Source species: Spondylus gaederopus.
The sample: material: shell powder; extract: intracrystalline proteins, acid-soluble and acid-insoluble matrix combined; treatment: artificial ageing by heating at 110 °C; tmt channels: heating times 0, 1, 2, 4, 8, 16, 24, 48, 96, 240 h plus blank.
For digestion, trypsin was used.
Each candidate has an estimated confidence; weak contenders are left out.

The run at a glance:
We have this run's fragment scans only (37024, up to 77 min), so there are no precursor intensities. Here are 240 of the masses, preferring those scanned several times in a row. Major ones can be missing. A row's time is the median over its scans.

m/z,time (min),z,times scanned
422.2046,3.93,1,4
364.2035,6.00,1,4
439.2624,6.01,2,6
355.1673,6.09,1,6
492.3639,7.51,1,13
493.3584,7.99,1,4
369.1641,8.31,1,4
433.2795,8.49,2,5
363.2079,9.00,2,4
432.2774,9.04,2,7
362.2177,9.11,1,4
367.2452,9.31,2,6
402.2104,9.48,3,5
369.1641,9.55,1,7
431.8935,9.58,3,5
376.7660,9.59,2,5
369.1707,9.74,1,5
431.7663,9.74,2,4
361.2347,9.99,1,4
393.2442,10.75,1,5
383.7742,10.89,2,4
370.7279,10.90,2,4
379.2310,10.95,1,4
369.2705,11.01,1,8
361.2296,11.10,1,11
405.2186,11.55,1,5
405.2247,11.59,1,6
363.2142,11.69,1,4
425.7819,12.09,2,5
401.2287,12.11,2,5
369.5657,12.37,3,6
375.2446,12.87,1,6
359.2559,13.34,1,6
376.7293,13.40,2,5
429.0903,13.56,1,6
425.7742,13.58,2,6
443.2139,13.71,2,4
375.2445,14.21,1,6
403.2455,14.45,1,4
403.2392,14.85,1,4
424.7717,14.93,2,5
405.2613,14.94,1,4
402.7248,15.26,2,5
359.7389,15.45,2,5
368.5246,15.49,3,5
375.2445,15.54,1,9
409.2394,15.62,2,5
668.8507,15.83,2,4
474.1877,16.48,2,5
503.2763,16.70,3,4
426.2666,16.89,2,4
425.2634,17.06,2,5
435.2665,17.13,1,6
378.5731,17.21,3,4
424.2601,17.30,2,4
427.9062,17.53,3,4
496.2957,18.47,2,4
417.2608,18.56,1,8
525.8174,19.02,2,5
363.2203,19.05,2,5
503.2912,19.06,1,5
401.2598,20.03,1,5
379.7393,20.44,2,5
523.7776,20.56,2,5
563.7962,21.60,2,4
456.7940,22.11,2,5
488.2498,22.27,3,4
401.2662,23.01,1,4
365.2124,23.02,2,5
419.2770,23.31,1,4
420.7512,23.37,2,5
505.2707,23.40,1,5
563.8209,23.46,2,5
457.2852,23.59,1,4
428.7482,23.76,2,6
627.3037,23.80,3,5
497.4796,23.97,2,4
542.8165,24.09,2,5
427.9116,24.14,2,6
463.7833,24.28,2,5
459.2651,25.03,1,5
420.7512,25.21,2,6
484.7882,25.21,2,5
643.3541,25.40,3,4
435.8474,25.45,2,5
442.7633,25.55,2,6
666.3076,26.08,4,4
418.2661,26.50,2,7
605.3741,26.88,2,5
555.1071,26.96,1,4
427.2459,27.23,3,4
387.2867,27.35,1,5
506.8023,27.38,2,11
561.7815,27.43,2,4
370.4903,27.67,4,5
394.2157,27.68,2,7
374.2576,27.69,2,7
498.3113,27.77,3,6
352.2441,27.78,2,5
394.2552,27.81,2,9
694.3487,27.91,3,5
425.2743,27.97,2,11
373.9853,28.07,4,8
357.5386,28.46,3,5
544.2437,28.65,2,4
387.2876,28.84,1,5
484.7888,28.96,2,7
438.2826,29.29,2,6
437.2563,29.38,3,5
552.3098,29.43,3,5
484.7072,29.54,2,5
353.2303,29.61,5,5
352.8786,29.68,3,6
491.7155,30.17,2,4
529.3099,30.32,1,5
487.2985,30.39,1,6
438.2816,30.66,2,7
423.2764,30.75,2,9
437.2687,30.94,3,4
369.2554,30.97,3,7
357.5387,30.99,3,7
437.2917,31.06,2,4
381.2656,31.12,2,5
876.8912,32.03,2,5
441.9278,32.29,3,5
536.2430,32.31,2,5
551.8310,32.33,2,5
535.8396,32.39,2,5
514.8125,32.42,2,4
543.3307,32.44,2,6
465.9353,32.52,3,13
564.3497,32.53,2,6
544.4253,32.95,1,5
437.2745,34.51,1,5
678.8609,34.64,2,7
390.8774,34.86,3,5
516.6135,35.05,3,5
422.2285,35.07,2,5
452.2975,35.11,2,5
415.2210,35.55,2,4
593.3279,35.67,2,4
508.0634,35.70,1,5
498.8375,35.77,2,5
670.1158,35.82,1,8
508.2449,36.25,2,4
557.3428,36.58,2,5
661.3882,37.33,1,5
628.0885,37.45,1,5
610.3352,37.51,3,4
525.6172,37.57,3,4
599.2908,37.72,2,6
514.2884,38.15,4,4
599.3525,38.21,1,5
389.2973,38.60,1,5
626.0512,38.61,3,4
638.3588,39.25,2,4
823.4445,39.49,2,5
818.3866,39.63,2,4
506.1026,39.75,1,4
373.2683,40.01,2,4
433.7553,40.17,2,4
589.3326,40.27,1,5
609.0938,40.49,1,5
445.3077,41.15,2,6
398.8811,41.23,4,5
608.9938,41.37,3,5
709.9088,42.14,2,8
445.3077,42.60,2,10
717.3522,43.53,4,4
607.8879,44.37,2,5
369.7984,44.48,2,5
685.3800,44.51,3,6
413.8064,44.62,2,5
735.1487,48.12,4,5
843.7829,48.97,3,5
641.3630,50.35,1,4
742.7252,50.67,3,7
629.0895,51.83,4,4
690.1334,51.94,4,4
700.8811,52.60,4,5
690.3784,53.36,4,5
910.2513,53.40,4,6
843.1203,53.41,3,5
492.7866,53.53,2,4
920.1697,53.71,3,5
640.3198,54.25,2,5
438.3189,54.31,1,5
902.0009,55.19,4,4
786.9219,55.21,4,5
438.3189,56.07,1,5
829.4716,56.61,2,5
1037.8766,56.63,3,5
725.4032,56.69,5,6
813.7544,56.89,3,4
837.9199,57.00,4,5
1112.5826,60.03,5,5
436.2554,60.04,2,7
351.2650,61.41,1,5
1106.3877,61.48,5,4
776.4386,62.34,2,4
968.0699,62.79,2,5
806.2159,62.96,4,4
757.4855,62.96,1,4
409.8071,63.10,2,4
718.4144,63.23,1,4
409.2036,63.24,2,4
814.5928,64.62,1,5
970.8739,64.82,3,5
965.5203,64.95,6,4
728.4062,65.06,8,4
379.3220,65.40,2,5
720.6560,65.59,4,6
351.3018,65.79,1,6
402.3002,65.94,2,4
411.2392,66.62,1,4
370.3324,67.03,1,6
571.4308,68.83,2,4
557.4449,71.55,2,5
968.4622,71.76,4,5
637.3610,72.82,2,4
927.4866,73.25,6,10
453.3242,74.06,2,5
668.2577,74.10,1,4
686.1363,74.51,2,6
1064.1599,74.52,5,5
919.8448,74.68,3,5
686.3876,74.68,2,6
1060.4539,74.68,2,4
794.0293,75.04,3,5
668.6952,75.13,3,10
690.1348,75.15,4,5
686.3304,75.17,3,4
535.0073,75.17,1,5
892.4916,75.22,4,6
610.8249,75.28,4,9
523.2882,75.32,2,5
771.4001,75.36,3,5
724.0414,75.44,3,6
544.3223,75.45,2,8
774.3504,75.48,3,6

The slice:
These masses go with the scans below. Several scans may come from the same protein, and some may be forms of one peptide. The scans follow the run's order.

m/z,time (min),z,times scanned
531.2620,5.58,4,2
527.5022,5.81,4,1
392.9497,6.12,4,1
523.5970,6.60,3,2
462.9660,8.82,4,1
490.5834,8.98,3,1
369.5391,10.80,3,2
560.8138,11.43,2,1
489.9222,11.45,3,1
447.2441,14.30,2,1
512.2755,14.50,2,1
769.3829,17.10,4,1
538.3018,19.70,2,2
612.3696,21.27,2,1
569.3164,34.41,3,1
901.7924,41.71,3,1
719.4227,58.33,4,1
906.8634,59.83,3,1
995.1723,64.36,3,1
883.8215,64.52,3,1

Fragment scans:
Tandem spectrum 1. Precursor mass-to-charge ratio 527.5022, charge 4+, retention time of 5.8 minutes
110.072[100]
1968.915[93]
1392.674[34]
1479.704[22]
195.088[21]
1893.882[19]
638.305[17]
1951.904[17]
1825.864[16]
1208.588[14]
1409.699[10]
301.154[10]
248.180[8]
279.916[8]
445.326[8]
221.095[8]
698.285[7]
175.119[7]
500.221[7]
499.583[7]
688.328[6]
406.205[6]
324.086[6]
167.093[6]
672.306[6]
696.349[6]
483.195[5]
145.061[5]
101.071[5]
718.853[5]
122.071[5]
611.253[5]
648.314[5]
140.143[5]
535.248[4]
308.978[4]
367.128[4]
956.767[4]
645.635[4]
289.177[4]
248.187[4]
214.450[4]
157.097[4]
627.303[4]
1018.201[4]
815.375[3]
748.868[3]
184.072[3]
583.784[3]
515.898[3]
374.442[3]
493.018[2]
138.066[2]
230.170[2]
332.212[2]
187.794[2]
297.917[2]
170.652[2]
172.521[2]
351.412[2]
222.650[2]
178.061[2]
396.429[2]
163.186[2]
Top hit: HGSGSGQSPSPSRGRHESGSR
Reliability: fairly confident
Close rivals: none
Protein: Hornerin (HRNR, Q86YZ3, Homo sapiens), a common contaminant
Matched peaks:
175.119	y1
406.205	y4
535.248	y5
672.306	y6
1409.699	y13
748.868	y14 2+
499.583	y14 3+
1825.864	y18
638.305	y19 3+
195.088	b2
483.195	b6
611.253	b7
698.285	b8
1208.588	y11-NH3
648.314	y12-NH3 2+
1392.674	y13-NH3
696.349	y13-H2O 2+
1479.704	y14-NH3
1951.904	y20-H2O
167.093	a2
145.061	internal-GS
101.071	imm(Q)
110.072	imm(H)

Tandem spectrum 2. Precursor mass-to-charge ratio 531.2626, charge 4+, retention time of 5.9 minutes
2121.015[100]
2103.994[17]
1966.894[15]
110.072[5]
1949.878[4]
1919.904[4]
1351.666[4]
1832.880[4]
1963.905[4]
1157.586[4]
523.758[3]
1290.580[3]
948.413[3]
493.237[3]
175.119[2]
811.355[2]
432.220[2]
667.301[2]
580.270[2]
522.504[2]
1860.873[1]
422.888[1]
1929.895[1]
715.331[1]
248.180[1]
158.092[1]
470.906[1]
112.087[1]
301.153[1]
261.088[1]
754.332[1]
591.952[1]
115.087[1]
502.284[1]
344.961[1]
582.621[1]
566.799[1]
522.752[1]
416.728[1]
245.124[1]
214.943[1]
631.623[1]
Top hit: (tmt)-SGQSSRGERHGSSSGSSSR
Reliability: confident
Close rivals: none
Protein: Hornerin (HRNR, Q86YZ3, Homo sapiens), a common contaminant
Matched peaks:
175.119	y1
493.237	y5
580.270	y6
667.301	y7
754.332	y8
811.355	y9
948.413	y10
1290.580	y13
502.284	b3
416.728	b6 2+
591.952	b16 3+
1860.873	b17
158.092	y1-NH3
245.124	y2-NH3
715.331	y14-NH3 2+
1157.586	b9-NH3
1351.666	b11-NH3
1929.895	b18-H2O
1832.880	a17
110.072	imm(H)
112.087	imm(R-NH3)

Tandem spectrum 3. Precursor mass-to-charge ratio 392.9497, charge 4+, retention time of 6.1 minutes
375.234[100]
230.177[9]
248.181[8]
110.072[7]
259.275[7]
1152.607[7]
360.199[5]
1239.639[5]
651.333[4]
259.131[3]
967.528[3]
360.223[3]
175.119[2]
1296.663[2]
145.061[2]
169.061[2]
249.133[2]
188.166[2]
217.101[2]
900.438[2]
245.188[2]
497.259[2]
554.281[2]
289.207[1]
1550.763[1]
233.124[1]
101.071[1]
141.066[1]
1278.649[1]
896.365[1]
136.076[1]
Top hit: (tmt)-QGSGSGQSPGHGQR
Reliability: fairly confident
Close rivals: none
Protein: Hornerin (HRNR, Q86YZ3, Homo sapiens), a common contaminant
Matched peaks:
175.119	y1
360.199	y3
497.259	y4
249.133	y4 2+
554.281	y5
651.333	y6
900.438	b8-H2O
101.071	imm(Q)
110.072	imm(H)

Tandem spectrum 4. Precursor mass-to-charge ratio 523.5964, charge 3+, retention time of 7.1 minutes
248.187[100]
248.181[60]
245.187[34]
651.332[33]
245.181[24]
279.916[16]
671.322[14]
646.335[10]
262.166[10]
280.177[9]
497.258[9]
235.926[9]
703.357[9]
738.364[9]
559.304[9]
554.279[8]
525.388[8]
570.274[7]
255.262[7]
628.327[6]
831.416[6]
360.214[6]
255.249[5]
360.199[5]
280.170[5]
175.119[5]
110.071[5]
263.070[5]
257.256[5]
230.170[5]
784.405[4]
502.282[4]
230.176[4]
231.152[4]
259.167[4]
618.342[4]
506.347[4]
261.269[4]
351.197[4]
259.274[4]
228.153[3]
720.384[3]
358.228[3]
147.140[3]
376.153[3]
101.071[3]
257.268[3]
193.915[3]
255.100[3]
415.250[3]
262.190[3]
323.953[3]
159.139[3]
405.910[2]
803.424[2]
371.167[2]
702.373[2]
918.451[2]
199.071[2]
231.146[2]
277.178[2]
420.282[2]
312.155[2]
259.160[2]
The same neutral mass as scan 3, in a different charge state. The peaks in common include that scan's y1, y3, y4, y5 and y6.
Top hit: (tmt)-QGSGSGQSPGHGQR
Reliability: confident
Close rivals: none
Protein: Hornerin (HRNR, Q86YZ3, Homo sapiens), a common contaminant
Matched peaks:
175.119	y1
360.199	y3
497.258	y4
554.279	y5
651.332	y6
738.364	y7
358.228	b1
415.250	b2
502.282	b3
559.304	b4
646.335	b5
703.357	b6
831.416	b7
918.451	b8
628.327	b5-H2O
618.342	a5
803.424	a7
101.071	imm(Q)
110.071	imm(H)
230.170	tag ion

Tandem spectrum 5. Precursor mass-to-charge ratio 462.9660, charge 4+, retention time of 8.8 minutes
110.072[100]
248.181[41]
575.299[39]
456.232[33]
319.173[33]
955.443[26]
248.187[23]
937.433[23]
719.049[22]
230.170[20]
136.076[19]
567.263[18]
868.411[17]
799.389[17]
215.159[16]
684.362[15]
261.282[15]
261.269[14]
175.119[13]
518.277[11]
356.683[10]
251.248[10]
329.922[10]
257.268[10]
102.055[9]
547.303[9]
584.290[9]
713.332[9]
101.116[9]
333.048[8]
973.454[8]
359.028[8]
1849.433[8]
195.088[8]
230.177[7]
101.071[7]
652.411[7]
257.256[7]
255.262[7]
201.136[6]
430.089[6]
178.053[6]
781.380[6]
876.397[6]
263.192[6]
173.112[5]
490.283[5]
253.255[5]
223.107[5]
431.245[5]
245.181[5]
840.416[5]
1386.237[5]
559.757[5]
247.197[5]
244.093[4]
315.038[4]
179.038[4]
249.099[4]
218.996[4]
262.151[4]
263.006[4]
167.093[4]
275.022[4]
Top hit: (tmt)-GSGSGHSSSYEQHGSR
Reliability: confident
Close rivals: none
Protein: Hornerin (HRNR, Q86YZ3, Homo sapiens), a common contaminant
Matched peaks:
175.119	y1
262.151	y2
319.173	y3
456.232	y4
584.290	y5
713.332	y6
876.397	y7
431.245	b3
518.277	b4
575.299	b5
356.683	b6 2+
799.389	b7
973.454	b9
567.263	y5-NH3
781.380	b7-H2O
868.411	b8-H2O
955.443	b9-H2O
559.757	b10-H2O 2+
490.283	a4
547.303	a5
167.093	internal-GH-CO
195.088	internal-GH
101.071	imm(Q)
102.055	imm(E)
110.072	imm(H)
136.076	imm(Y)
230.170	tag ion

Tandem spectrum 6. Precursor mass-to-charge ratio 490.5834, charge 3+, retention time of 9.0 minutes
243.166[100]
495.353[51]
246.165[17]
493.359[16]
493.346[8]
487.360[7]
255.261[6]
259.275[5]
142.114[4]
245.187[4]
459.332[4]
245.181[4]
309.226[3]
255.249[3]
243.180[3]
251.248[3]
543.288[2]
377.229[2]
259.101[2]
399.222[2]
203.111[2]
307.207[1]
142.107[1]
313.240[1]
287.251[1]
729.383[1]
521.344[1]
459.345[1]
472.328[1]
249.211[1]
Top hit: (tmt)-HGSGSGQSPSPSR
Reliability: tentative
Close rivals: none
Protein: Hornerin (HRNR, Q86YZ3, Homo sapiens), a common contaminant, if the peptide is right
Matched peaks:
543.288	y5

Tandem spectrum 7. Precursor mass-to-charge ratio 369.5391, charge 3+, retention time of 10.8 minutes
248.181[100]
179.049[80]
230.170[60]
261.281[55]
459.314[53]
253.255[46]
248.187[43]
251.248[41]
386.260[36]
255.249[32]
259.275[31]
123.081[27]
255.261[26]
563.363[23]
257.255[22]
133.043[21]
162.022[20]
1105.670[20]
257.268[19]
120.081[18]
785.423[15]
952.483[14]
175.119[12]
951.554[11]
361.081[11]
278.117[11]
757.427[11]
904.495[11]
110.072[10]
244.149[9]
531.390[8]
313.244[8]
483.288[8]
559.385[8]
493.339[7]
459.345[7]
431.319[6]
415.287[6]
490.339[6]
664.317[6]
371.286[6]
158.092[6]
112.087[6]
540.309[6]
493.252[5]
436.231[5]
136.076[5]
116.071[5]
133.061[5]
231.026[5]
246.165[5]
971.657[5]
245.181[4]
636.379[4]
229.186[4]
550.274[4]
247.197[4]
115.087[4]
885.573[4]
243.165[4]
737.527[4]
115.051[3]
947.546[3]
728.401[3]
Top hit: (tmt)-GRGGGGGGFR
Reliability: fairly confident
Close rivals: none
Protein: Keratin, type II cytoskeletal 2 epidermal (KRT2, P35908, Homo sapiens) (or a close relative), a common contaminant
Matched peaks:
175.119	y1
436.231	y4
493.252	y5
550.274	y6
664.317	y8
728.401	b7
785.423	b8
158.092	y1-NH3
483.288	b3-NH3
540.309	b4-NH3
757.427	a8
112.087	imm(R-NH3)
120.081	imm(F)
230.170	tag ion

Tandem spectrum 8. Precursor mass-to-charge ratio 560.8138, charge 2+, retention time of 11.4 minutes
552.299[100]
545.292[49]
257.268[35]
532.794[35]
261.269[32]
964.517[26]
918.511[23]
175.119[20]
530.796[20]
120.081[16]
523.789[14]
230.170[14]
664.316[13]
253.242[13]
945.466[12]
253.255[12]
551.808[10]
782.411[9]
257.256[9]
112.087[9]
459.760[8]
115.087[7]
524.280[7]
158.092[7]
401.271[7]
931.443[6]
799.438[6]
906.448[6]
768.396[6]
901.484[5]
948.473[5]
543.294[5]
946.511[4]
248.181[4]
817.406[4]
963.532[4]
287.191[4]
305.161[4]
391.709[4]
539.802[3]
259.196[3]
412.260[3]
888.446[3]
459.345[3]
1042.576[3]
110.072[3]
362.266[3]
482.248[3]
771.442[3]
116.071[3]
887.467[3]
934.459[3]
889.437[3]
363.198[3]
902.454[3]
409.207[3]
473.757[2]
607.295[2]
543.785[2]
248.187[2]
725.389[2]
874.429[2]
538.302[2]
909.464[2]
Compared with scan 7, this peptide measures about 14.02 Da heavier. Shared peaks include that scan's y1 and y8. Moved by the same mass: that scan's b8 to 799.438.
Top hit: (tmt)-GR(me)GGGGGGFR
Reliability: fairly confident
Close rivals: none
Protein: Keratin, type II cytoskeletal 2 epidermal (KRT2, P35908, Homo sapiens) (or a close relative), a common contaminant
Matched peaks:
175.119	y1
607.295	y7
664.316	y8
287.191	b1
799.438	b8
946.511	b9
473.757	b9 2+
158.092	y1-NH3
305.161	y2-NH3
817.406	y9-NH3
409.207	y9-NH3 2+
725.389	b7-NH3
363.198	b7-NH3 2+
782.411	b8-NH3
391.709	b8-NH3 2+
259.196	a1
771.442	a8
918.511	a9
551.808	precursor-H2O 2+
552.299	precursor-NH3 2+
112.087	imm(R-NH3)
120.081	imm(F)
230.170	tag ion

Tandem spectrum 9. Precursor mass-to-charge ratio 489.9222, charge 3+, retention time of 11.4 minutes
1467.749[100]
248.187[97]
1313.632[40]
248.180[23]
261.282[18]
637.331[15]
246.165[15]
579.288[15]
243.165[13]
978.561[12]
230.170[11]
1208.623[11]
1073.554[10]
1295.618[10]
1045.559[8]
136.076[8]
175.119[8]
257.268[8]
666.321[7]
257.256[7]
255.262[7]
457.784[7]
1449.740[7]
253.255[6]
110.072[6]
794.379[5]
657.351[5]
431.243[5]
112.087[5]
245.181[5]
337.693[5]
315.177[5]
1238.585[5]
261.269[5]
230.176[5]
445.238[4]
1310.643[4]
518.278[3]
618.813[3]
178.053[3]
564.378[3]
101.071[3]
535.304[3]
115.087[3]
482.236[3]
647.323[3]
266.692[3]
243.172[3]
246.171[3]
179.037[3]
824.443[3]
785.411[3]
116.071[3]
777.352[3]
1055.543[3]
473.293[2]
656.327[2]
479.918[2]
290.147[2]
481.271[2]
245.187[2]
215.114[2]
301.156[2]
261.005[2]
Top hit: (tmt)-GSGSRQSPSYGR
Reliability: confident
Close rivals: none
Protein: Hornerin (HRNR, Q86YZ3, Homo sapiens), a common contaminant
Matched peaks:
175.119	y1
482.236	y4
579.288	y5
290.147	y5 2+
666.321	y6
794.379	y7
431.243	b3
518.278	b4
337.693	b5 2+
445.238	b7 2+
1073.554	b9
618.813	b10 2+
647.323	b11 2+
215.114	y2-NH3
777.352	y7-NH3
657.351	b5-NH3
785.411	b6-NH3
1055.543	b9-H2O
1045.559	a9
1467.749	precursor
101.071	imm(Q)
112.087	imm(R-NH3)
136.076	imm(Y)
230.170	tag ion

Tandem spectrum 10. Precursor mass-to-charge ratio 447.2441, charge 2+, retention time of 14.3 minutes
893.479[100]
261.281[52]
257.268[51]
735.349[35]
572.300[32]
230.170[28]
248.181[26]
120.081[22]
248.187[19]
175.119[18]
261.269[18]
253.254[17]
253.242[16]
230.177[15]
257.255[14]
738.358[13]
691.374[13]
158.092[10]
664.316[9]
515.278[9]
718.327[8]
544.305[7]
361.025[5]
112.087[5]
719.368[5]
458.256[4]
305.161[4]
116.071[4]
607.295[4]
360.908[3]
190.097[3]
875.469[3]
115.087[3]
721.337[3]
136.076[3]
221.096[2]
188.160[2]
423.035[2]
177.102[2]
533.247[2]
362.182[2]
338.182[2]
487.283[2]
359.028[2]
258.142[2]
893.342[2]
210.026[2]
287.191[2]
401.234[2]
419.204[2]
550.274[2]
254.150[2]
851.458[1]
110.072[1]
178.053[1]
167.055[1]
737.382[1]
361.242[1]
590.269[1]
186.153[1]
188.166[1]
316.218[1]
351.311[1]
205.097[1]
Compared with scan 7, this peptide measures about 213.12 Da lighter. Recurring here: scan 7's y1 and y6. Moved by the same mass: scan 7's b7 to 515.278 (b5 here), b8 to 572.300 (b6 here).
Top hit: (tmt)-GGGGGGFR
Reliability: confident
Close rivals: none
Protein: Keratin, type II cytoskeletal 2 epidermal (KRT2, P35908, Homo sapiens) (or a close relative), a common contaminant
Matched peaks:
175.119	y1
550.274	y6
607.295	y7
287.191	b1
401.234	b3
458.256	b4
515.278	b5
572.300	b6
719.368	b7
158.092	y1-NH3
305.161	y2-NH3
362.182	y3-NH3
419.204	y4-NH3
533.247	y6-NH3
590.269	y7-NH3
316.218	a2
487.283	a5
544.305	a6
691.374	a7
893.479	precursor
112.087	imm(R-NH3)
120.081	imm(F)
230.170	tag ion

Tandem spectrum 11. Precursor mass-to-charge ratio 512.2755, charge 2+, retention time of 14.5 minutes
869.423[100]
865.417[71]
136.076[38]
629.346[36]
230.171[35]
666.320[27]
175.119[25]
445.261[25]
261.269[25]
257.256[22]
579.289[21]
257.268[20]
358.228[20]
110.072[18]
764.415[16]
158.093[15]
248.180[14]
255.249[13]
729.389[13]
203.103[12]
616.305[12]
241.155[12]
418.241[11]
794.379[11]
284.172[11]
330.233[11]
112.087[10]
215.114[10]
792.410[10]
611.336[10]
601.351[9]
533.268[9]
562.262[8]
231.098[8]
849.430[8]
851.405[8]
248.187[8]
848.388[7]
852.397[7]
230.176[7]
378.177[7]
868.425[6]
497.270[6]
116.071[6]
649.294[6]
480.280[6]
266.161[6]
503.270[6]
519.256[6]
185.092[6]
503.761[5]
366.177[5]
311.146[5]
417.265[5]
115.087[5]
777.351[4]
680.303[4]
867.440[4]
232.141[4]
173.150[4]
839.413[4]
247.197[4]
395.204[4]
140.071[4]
Against scan 9, this peptide measures about 444.21 Da lighter. Shared peaks include that scan's y1, y5 and y6. Moved by the same mass: scan 9's b9 to 629.346 (b4 here).
Top hit: (tmt)-QSPSYGR
Reliability: fairly confident
Close rivals: none
Protein: Hornerin (HRNR, Q86YZ3, Homo sapiens), a common contaminant
Matched peaks:
175.119	y1
232.141	y2
395.204	y3
579.289	y5
666.320	y6
358.228	b1
445.261	b2
629.346	b4
792.410	b5
849.430	b6
158.093	y1-NH3
215.114	y2-NH3
378.177	y3-NH3
562.262	y5-NH3
649.294	y6-NH3
611.336	b4-H2O
330.233	a1
417.265	a2
601.351	a4
764.415	a5
503.270	precursor-H2O 2+
503.761	precursor-NH3 2+
112.087	imm(R-NH3)
136.076	imm(Y)
230.171	tag ion

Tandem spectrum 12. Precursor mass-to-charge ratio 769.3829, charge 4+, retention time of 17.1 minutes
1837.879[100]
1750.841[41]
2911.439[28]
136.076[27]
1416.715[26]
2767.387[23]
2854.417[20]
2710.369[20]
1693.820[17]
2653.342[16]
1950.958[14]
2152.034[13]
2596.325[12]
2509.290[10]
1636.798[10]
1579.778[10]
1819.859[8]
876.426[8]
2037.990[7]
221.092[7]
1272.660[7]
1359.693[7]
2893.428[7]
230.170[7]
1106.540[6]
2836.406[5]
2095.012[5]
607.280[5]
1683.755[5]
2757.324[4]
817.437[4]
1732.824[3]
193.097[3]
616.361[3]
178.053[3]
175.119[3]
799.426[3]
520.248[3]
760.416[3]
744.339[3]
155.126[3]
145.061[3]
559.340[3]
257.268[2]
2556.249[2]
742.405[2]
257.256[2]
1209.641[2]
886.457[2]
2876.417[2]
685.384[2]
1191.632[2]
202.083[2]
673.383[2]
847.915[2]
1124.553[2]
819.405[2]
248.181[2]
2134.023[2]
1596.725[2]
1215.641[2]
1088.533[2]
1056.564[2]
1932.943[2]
Top hit: YGSGGGSK(tmt)GGSISGGGYGSGGGK(tmt)HSSGGGSR
Reliability: confident
Close rivals: none
Protein: Keratin, type II cytoskeletal 2 epidermal (KRT2, P35908, Homo sapiens) (or a close relative), a common contaminant
Matched peaks:
175.119	y1
520.248	y6
607.280	y7
744.339	y8
1215.641	y11
1272.660	y12
1359.693	y13
1416.715	y14
1579.778	y15
1636.798	y16
1693.820	y17
1750.841	y18
1837.879	y19
1950.958	y20
2037.990	y21
2095.012	y22
2152.034	y23
2509.290	y24
2596.325	y25
2653.342	y26
2710.369	y27
2767.387	y28
2854.417	y29
2911.439	y30
221.092	b2
1124.553	b11
1732.824	y18-H2O
1819.859	y19-H2O
1932.943	y20-H2O
2134.023	y23-H2O
2836.406	y29-H2O
2893.428	y30-H2O
1106.540	b11-H2O
193.097	a2
145.061	internal-GS
202.083	internal-GSG
559.340	internal-GGSK(tmt)
136.076	imm(Y)
230.170	tag ion

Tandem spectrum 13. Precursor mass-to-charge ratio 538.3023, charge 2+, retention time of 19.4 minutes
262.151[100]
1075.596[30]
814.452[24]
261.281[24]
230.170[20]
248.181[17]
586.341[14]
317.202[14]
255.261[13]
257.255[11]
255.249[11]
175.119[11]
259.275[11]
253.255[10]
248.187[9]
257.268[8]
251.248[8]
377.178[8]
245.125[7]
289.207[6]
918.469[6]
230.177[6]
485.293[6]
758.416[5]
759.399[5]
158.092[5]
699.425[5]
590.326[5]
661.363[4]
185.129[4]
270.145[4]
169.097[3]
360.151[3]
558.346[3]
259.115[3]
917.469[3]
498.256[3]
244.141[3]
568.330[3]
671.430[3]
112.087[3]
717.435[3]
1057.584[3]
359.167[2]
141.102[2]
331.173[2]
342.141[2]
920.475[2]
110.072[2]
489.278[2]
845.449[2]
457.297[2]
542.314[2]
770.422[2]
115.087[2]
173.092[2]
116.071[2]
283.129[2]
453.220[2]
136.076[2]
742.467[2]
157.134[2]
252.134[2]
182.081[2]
Top hit: unassigned

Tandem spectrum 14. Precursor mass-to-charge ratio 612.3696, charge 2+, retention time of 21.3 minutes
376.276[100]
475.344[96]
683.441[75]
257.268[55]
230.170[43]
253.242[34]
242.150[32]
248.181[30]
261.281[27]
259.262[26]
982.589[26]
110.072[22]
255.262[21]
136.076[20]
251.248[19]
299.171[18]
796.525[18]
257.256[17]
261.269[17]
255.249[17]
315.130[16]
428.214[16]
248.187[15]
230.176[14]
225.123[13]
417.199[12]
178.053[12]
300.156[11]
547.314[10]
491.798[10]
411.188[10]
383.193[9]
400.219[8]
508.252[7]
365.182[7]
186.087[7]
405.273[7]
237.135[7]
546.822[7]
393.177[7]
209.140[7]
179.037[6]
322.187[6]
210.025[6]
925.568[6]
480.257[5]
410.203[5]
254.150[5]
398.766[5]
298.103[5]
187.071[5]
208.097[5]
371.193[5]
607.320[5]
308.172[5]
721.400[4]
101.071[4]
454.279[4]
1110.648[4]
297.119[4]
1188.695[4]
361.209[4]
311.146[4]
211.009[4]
Top hit: LQGEIAHVK(tmt)
Reliability: confident
Close rivals: none
Protein: Keratin, type II cytoskeletal 2 epidermal (KRT2, P35908, Homo sapiens) (or a close relative), a common contaminant
Matched peaks:
376.276	y1
475.344	y2
683.441	y4
796.525	y5
398.766	y5 2+
925.568	y6
982.589	y7
491.798	y7 2+
1110.648	y8
242.150	b2
299.171	b3
428.214	b4
454.279	y6-H2O 2+
546.822	y8-H2O 2+
547.314	y8-NH3 2+
225.123	b2-NH3
410.203	b4-H2O
411.188	b4-NH3
400.219	a4
186.087	internal-QG
187.071	internal-GE
209.140	internal-HV-CO
237.135	internal-HV
297.119	internal-QGE-H2O
300.156	internal-GEI
308.172	internal-AHV
315.130	internal-QGE
322.187	internal-IAH
371.193	internal-GEIA
101.071	imm(Q)
110.072	imm(H)
230.170	tag ion

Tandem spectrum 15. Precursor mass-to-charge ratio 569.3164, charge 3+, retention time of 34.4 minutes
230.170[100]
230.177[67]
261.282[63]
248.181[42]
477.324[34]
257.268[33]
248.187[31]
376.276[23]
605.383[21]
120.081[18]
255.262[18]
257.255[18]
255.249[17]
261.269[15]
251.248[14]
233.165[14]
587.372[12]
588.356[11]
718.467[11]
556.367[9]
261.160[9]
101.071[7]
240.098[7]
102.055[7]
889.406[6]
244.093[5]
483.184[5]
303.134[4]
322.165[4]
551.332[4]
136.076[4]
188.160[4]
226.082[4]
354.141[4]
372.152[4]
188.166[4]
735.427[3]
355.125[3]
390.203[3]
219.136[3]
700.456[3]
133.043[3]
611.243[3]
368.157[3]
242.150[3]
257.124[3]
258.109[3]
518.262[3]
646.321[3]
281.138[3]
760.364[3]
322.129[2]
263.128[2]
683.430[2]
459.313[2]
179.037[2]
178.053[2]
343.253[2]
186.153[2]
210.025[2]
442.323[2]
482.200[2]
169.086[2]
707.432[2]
Top hit: FLEQQNQVLETK(tmt)
Reliability: confident
Close rivals: none
Matched peaks:
376.276	y1
477.324	y2
261.160	b2
390.203	b3
518.262	b4
646.321	b5
760.364	b6
459.313	y2-H2O
588.356	y3-H2O
233.165	a2
101.071	imm(Q)
102.055	imm(E)
120.081	imm(F)
230.170	tag ion

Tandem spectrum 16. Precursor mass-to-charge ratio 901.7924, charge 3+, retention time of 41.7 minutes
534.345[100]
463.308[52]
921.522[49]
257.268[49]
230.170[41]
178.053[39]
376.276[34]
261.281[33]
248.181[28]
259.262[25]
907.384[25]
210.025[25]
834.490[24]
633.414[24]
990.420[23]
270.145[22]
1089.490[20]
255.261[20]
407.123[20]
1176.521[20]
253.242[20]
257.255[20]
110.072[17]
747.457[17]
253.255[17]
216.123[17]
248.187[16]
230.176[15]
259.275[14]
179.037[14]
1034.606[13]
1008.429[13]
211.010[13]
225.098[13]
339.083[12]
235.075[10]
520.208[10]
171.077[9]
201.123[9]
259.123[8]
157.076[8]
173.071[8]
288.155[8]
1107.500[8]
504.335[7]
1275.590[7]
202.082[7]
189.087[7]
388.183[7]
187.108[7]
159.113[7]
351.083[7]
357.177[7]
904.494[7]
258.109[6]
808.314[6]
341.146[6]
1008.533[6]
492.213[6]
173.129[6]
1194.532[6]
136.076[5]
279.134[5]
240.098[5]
Top hit: M(ox)SGDLSSNVTVSVTSSTISSNVASK(tmt)
Reliability: confident
Close rivals: none
Protein: Keratin, type II cytoskeletal 2 epidermal (KRT2, P35908, Homo sapiens) (or a close relative), a common contaminant
Matched peaks:
376.276	y1
463.308	y2
534.345	y3
633.414	y4
747.457	y5
834.490	y6
921.522	y7
1034.606	y8
235.075	b2
407.123	b4
520.208	b5
808.314	b8
907.384	b9
1008.429	b10
1107.500	b11
1194.532	b12
904.494	y7-NH3
171.077	b2-CH4SO
990.420	b10-H2O
1089.490	b11-H2O
1176.521	b12-H2O
1275.590	b13-H2O
492.213	a5
159.113	internal-VS-CO
173.129	internal-LS-CO
187.108	internal-VS
189.087	internal-TS
201.123	internal-LS
202.082	internal-SN
270.145	internal-LSS-H2O
288.155	internal-LSS
388.183	internal-SSNV
230.170	tag ion

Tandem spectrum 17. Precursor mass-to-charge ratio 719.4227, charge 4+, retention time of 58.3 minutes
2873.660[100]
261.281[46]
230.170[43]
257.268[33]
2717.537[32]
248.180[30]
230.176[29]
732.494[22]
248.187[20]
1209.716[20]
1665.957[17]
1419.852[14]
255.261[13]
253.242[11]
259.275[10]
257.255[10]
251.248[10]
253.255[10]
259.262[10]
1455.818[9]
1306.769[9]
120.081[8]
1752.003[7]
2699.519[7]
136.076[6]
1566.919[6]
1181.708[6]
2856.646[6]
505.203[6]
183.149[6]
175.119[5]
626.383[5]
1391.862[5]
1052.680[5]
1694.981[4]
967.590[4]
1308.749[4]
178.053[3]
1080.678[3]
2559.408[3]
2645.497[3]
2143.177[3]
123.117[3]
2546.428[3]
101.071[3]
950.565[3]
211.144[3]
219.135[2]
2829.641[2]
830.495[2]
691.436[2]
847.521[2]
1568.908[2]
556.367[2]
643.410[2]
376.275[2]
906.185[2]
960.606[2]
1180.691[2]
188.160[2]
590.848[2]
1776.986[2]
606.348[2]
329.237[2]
Top hit: (tmt)-VGTRPINLEPIFQGYIDSLK(tmt)R
Reliability: confident
Close rivals: none
Protein: Keratin, type II cytoskeletal 2 epidermal (KRT2, P35908, Homo sapiens) (or a close relative), a common contaminant
Matched peaks:
175.119	y1
732.494	y4
847.521	y5
960.606	y6
1180.691	y8
590.848	y8 2+
1308.749	y9
1455.818	y10
1568.908	y11
1665.957	y12
2546.428	y20
329.237	b1
643.410	b4
967.590	b7
1080.678	b8
1209.716	b9
1306.769	b10
1419.852	b11
1566.919	b12
1694.981	b13
1752.003	b14
2143.177	b17
830.495	y5-NH3
1776.986	y13-H2O
626.383	b4-NH3
950.565	b7-NH3
1052.680	a8
1391.862	a11
101.071	imm(Q)
120.081	imm(F)
136.076	imm(Y)
230.170	tag ion

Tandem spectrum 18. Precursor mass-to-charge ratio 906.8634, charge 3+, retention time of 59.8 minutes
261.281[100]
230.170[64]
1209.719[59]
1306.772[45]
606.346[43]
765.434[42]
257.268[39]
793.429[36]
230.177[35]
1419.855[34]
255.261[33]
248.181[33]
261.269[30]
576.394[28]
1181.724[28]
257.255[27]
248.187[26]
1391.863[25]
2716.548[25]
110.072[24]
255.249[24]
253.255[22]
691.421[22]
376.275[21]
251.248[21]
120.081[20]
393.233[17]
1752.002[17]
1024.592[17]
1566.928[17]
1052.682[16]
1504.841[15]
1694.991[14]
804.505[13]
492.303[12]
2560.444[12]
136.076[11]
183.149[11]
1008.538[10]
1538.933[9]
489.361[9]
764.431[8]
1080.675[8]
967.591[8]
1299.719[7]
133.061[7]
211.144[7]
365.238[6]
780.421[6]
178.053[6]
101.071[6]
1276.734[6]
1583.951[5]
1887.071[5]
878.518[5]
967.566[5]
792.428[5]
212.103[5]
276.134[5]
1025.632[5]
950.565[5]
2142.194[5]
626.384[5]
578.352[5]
Relative to scan 17, this peptide measures about 156.09 Da lighter. The peaks in common include scan 17's b7, b8, b9, b10, b11, b12, b13 and b14. Shifted by that mass: that scan's y4 to 576.394 (y3 here), y5 to 691.421 (y4 here), y6 to 804.505 (y5 here), y8 to 1024.592 (y7 here), y10 to 1299.719 (y9 here).
Top hit: (tmt)-VGTRPINLEPIFQGYIDSLK(tmt)
Reliability: confident
Close rivals: none
Protein: Keratin, type II cytoskeletal 2 epidermal (KRT2, P35908, Homo sapiens) (or a close relative), a common contaminant
Matched peaks:
376.275	y1
489.361	y2
576.394	y3
691.421	y4
804.505	y5
967.566	y6
1024.592	y7
1299.719	y9
967.591	b7
1080.675	b8
1209.719	b9
1306.772	b10
1419.855	b11
1566.928	b12
1694.991	b13
1752.002	b14
626.384	b4-NH3
950.565	b7-NH3
1052.682	a8
1181.724	a9
1391.863	a11
1538.933	a12
101.071	imm(Q)
120.081	imm(F)
136.076	imm(Y)
230.170	tag ion

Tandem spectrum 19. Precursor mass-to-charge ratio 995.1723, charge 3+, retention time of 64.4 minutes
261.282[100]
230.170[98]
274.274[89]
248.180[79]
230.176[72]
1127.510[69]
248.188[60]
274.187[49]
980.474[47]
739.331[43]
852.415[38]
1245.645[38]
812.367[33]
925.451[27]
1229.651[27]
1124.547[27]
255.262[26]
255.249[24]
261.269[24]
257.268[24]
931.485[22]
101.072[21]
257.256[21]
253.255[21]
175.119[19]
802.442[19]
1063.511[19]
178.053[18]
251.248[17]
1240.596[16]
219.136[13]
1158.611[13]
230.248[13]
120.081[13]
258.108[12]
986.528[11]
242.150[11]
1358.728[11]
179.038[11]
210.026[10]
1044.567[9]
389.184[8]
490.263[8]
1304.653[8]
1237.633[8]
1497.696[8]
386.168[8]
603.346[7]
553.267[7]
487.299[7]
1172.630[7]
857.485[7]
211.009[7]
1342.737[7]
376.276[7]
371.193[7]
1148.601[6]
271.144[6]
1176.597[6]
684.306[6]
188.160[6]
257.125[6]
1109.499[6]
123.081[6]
Top hit: (tmt)-YC(cam)MQLAQIQEM(ox)IGSVEEQLAQLR
Reliability: fairly confident
Close rivals: none
Protein: Keratin, type I cytoskeletal 14 (KRT14, P02533, Homo sapiens) (or a close relative), a common contaminant
Matched peaks:
175.119	y1
487.299	y4
857.485	y7
986.528	y8
1172.630	y10
1229.651	y11
1342.737	y12
553.267	b2
684.306	b3
812.367	b4
925.451	b5
1124.547	b7
1237.633	b8
101.072	imm(Q)
230.170	tag ion

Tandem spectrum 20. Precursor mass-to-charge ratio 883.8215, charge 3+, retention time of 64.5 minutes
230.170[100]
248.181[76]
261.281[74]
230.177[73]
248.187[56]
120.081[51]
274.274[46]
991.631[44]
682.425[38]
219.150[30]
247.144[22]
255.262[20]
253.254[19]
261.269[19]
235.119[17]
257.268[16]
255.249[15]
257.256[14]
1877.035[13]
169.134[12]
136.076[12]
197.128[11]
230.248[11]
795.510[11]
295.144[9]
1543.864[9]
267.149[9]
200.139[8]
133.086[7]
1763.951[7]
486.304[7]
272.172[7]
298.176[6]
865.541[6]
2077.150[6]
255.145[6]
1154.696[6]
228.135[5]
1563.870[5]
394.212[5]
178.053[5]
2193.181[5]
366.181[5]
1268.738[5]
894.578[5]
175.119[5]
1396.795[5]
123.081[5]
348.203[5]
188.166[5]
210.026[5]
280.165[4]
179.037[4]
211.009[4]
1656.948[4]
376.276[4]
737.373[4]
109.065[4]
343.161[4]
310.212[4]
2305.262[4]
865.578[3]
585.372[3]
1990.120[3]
Top hit: (tmt)-DLDSIIAEVK(tmt)AQYEEIAQR
Reliability: tentative
Close rivals: none
Protein: Keratin, type II cytoskeletal 2 epidermal (KRT2, P35908, Homo sapiens) (or a close relative), a common contaminant, if the peptide is right
Matched peaks:
175.119	y1
1563.870	y11
1763.951	y13
1877.035	y14
1990.120	y15
2077.150	y16
2305.262	y18
136.076	imm(Y)
230.170	tag ion

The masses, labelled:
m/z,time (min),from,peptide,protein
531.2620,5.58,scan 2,(tmt)-SGQSSRGERHGSSSGSSSR,"HRNR of Homo sapiens, a contaminant"
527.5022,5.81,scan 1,HGSGSGQSPSPSRGRHESGSR,"HRNR of Homo sapiens, a contaminant"
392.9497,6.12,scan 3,(tmt)-QGSGSGQSPGHGQR,"HRNR of Homo sapiens, a contaminant"
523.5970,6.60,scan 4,(tmt)-QGSGSGQSPGHGQR,"HRNR of Homo sapiens, a contaminant"
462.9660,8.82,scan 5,(tmt)-GSGSGHSSSYEQHGSR,"HRNR of Homo sapiens, a contaminant"
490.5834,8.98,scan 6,(tmt)-HGSGSGQSPSPSR (uncertain),"HRNR of Homo sapiens, a contaminant, if the peptide is right"
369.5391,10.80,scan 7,(tmt)-GRGGGGGGFR,"KRT2 of Homo sapiens (or a close relative), a contaminant"
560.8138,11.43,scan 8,(tmt)-GR(me)GGGGGGFR,"KRT2 of Homo sapiens (or a close relative), a contaminant"
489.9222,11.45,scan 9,(tmt)-GSGSRQSPSYGR,"HRNR of Homo sapiens, a contaminant"
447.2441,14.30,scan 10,(tmt)-GGGGGGFR,"KRT2 of Homo sapiens (or a close relative), a contaminant"
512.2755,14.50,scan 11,(tmt)-QSPSYGR,"HRNR of Homo sapiens, a contaminant"
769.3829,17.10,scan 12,YGSGGGSK(tmt)GGSISGGGYGSGGGK(tmt)HSSGGGSR,"KRT2 of Homo sapiens (or a close relative), a contaminant"
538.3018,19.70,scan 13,unlabelled,-
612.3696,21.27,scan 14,LQGEIAHVK(tmt),"KRT2 of Homo sapiens (or a close relative), a contaminant"
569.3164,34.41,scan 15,FLEQQNQVLETK(tmt),-
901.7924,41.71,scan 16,M(ox)SGDLSSNVTVSVTSSTISSNVASK(tmt),"KRT2 of Homo sapiens (or a close relative), a contaminant"
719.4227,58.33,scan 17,(tmt)-VGTRPINLEPIFQGYIDSLK(tmt)R,"KRT2 of Homo sapiens (or a close relative), a contaminant"
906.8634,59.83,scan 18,(tmt)-VGTRPINLEPIFQGYIDSLK(tmt),"KRT2 of Homo sapiens (or a close relative), a contaminant"
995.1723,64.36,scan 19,(tmt)-YC(cam)MQLAQIQEM(ox)IGSVEEQLAQLR,"KRT14 of Homo sapiens (or a close relative), a contaminant"
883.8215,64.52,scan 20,(tmt)-DLDSIIAEVK(tmt)AQYEEIAQR (only a guess),"KRT2 of Homo sapiens (or a close relative), a contaminant, if the peptide is right"

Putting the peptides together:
- Scans 1, 2, 3, 4, 5, 9 and 11: 6 peptides of Hornerin (HRNR, Q86YZ3, Homo sapiens), a common contaminant. These scans cover residues 533-553, 902-908, 948-963, 1118-1143 and 2140-2158 of its 2850 residues. Scan 6 may belong here too.
- Scans 7, 8, 10, 12, 14, 16, 17 and 18: 7 peptides of Keratin, type II cytoskeletal 2 epidermal (KRT2, P35908, Homo sapiens), a common contaminant. These scans cover residues 11-20, 218-238, 406-414, 491-515 and 573-603 of its 639 residues. Scan 20 may belong here too.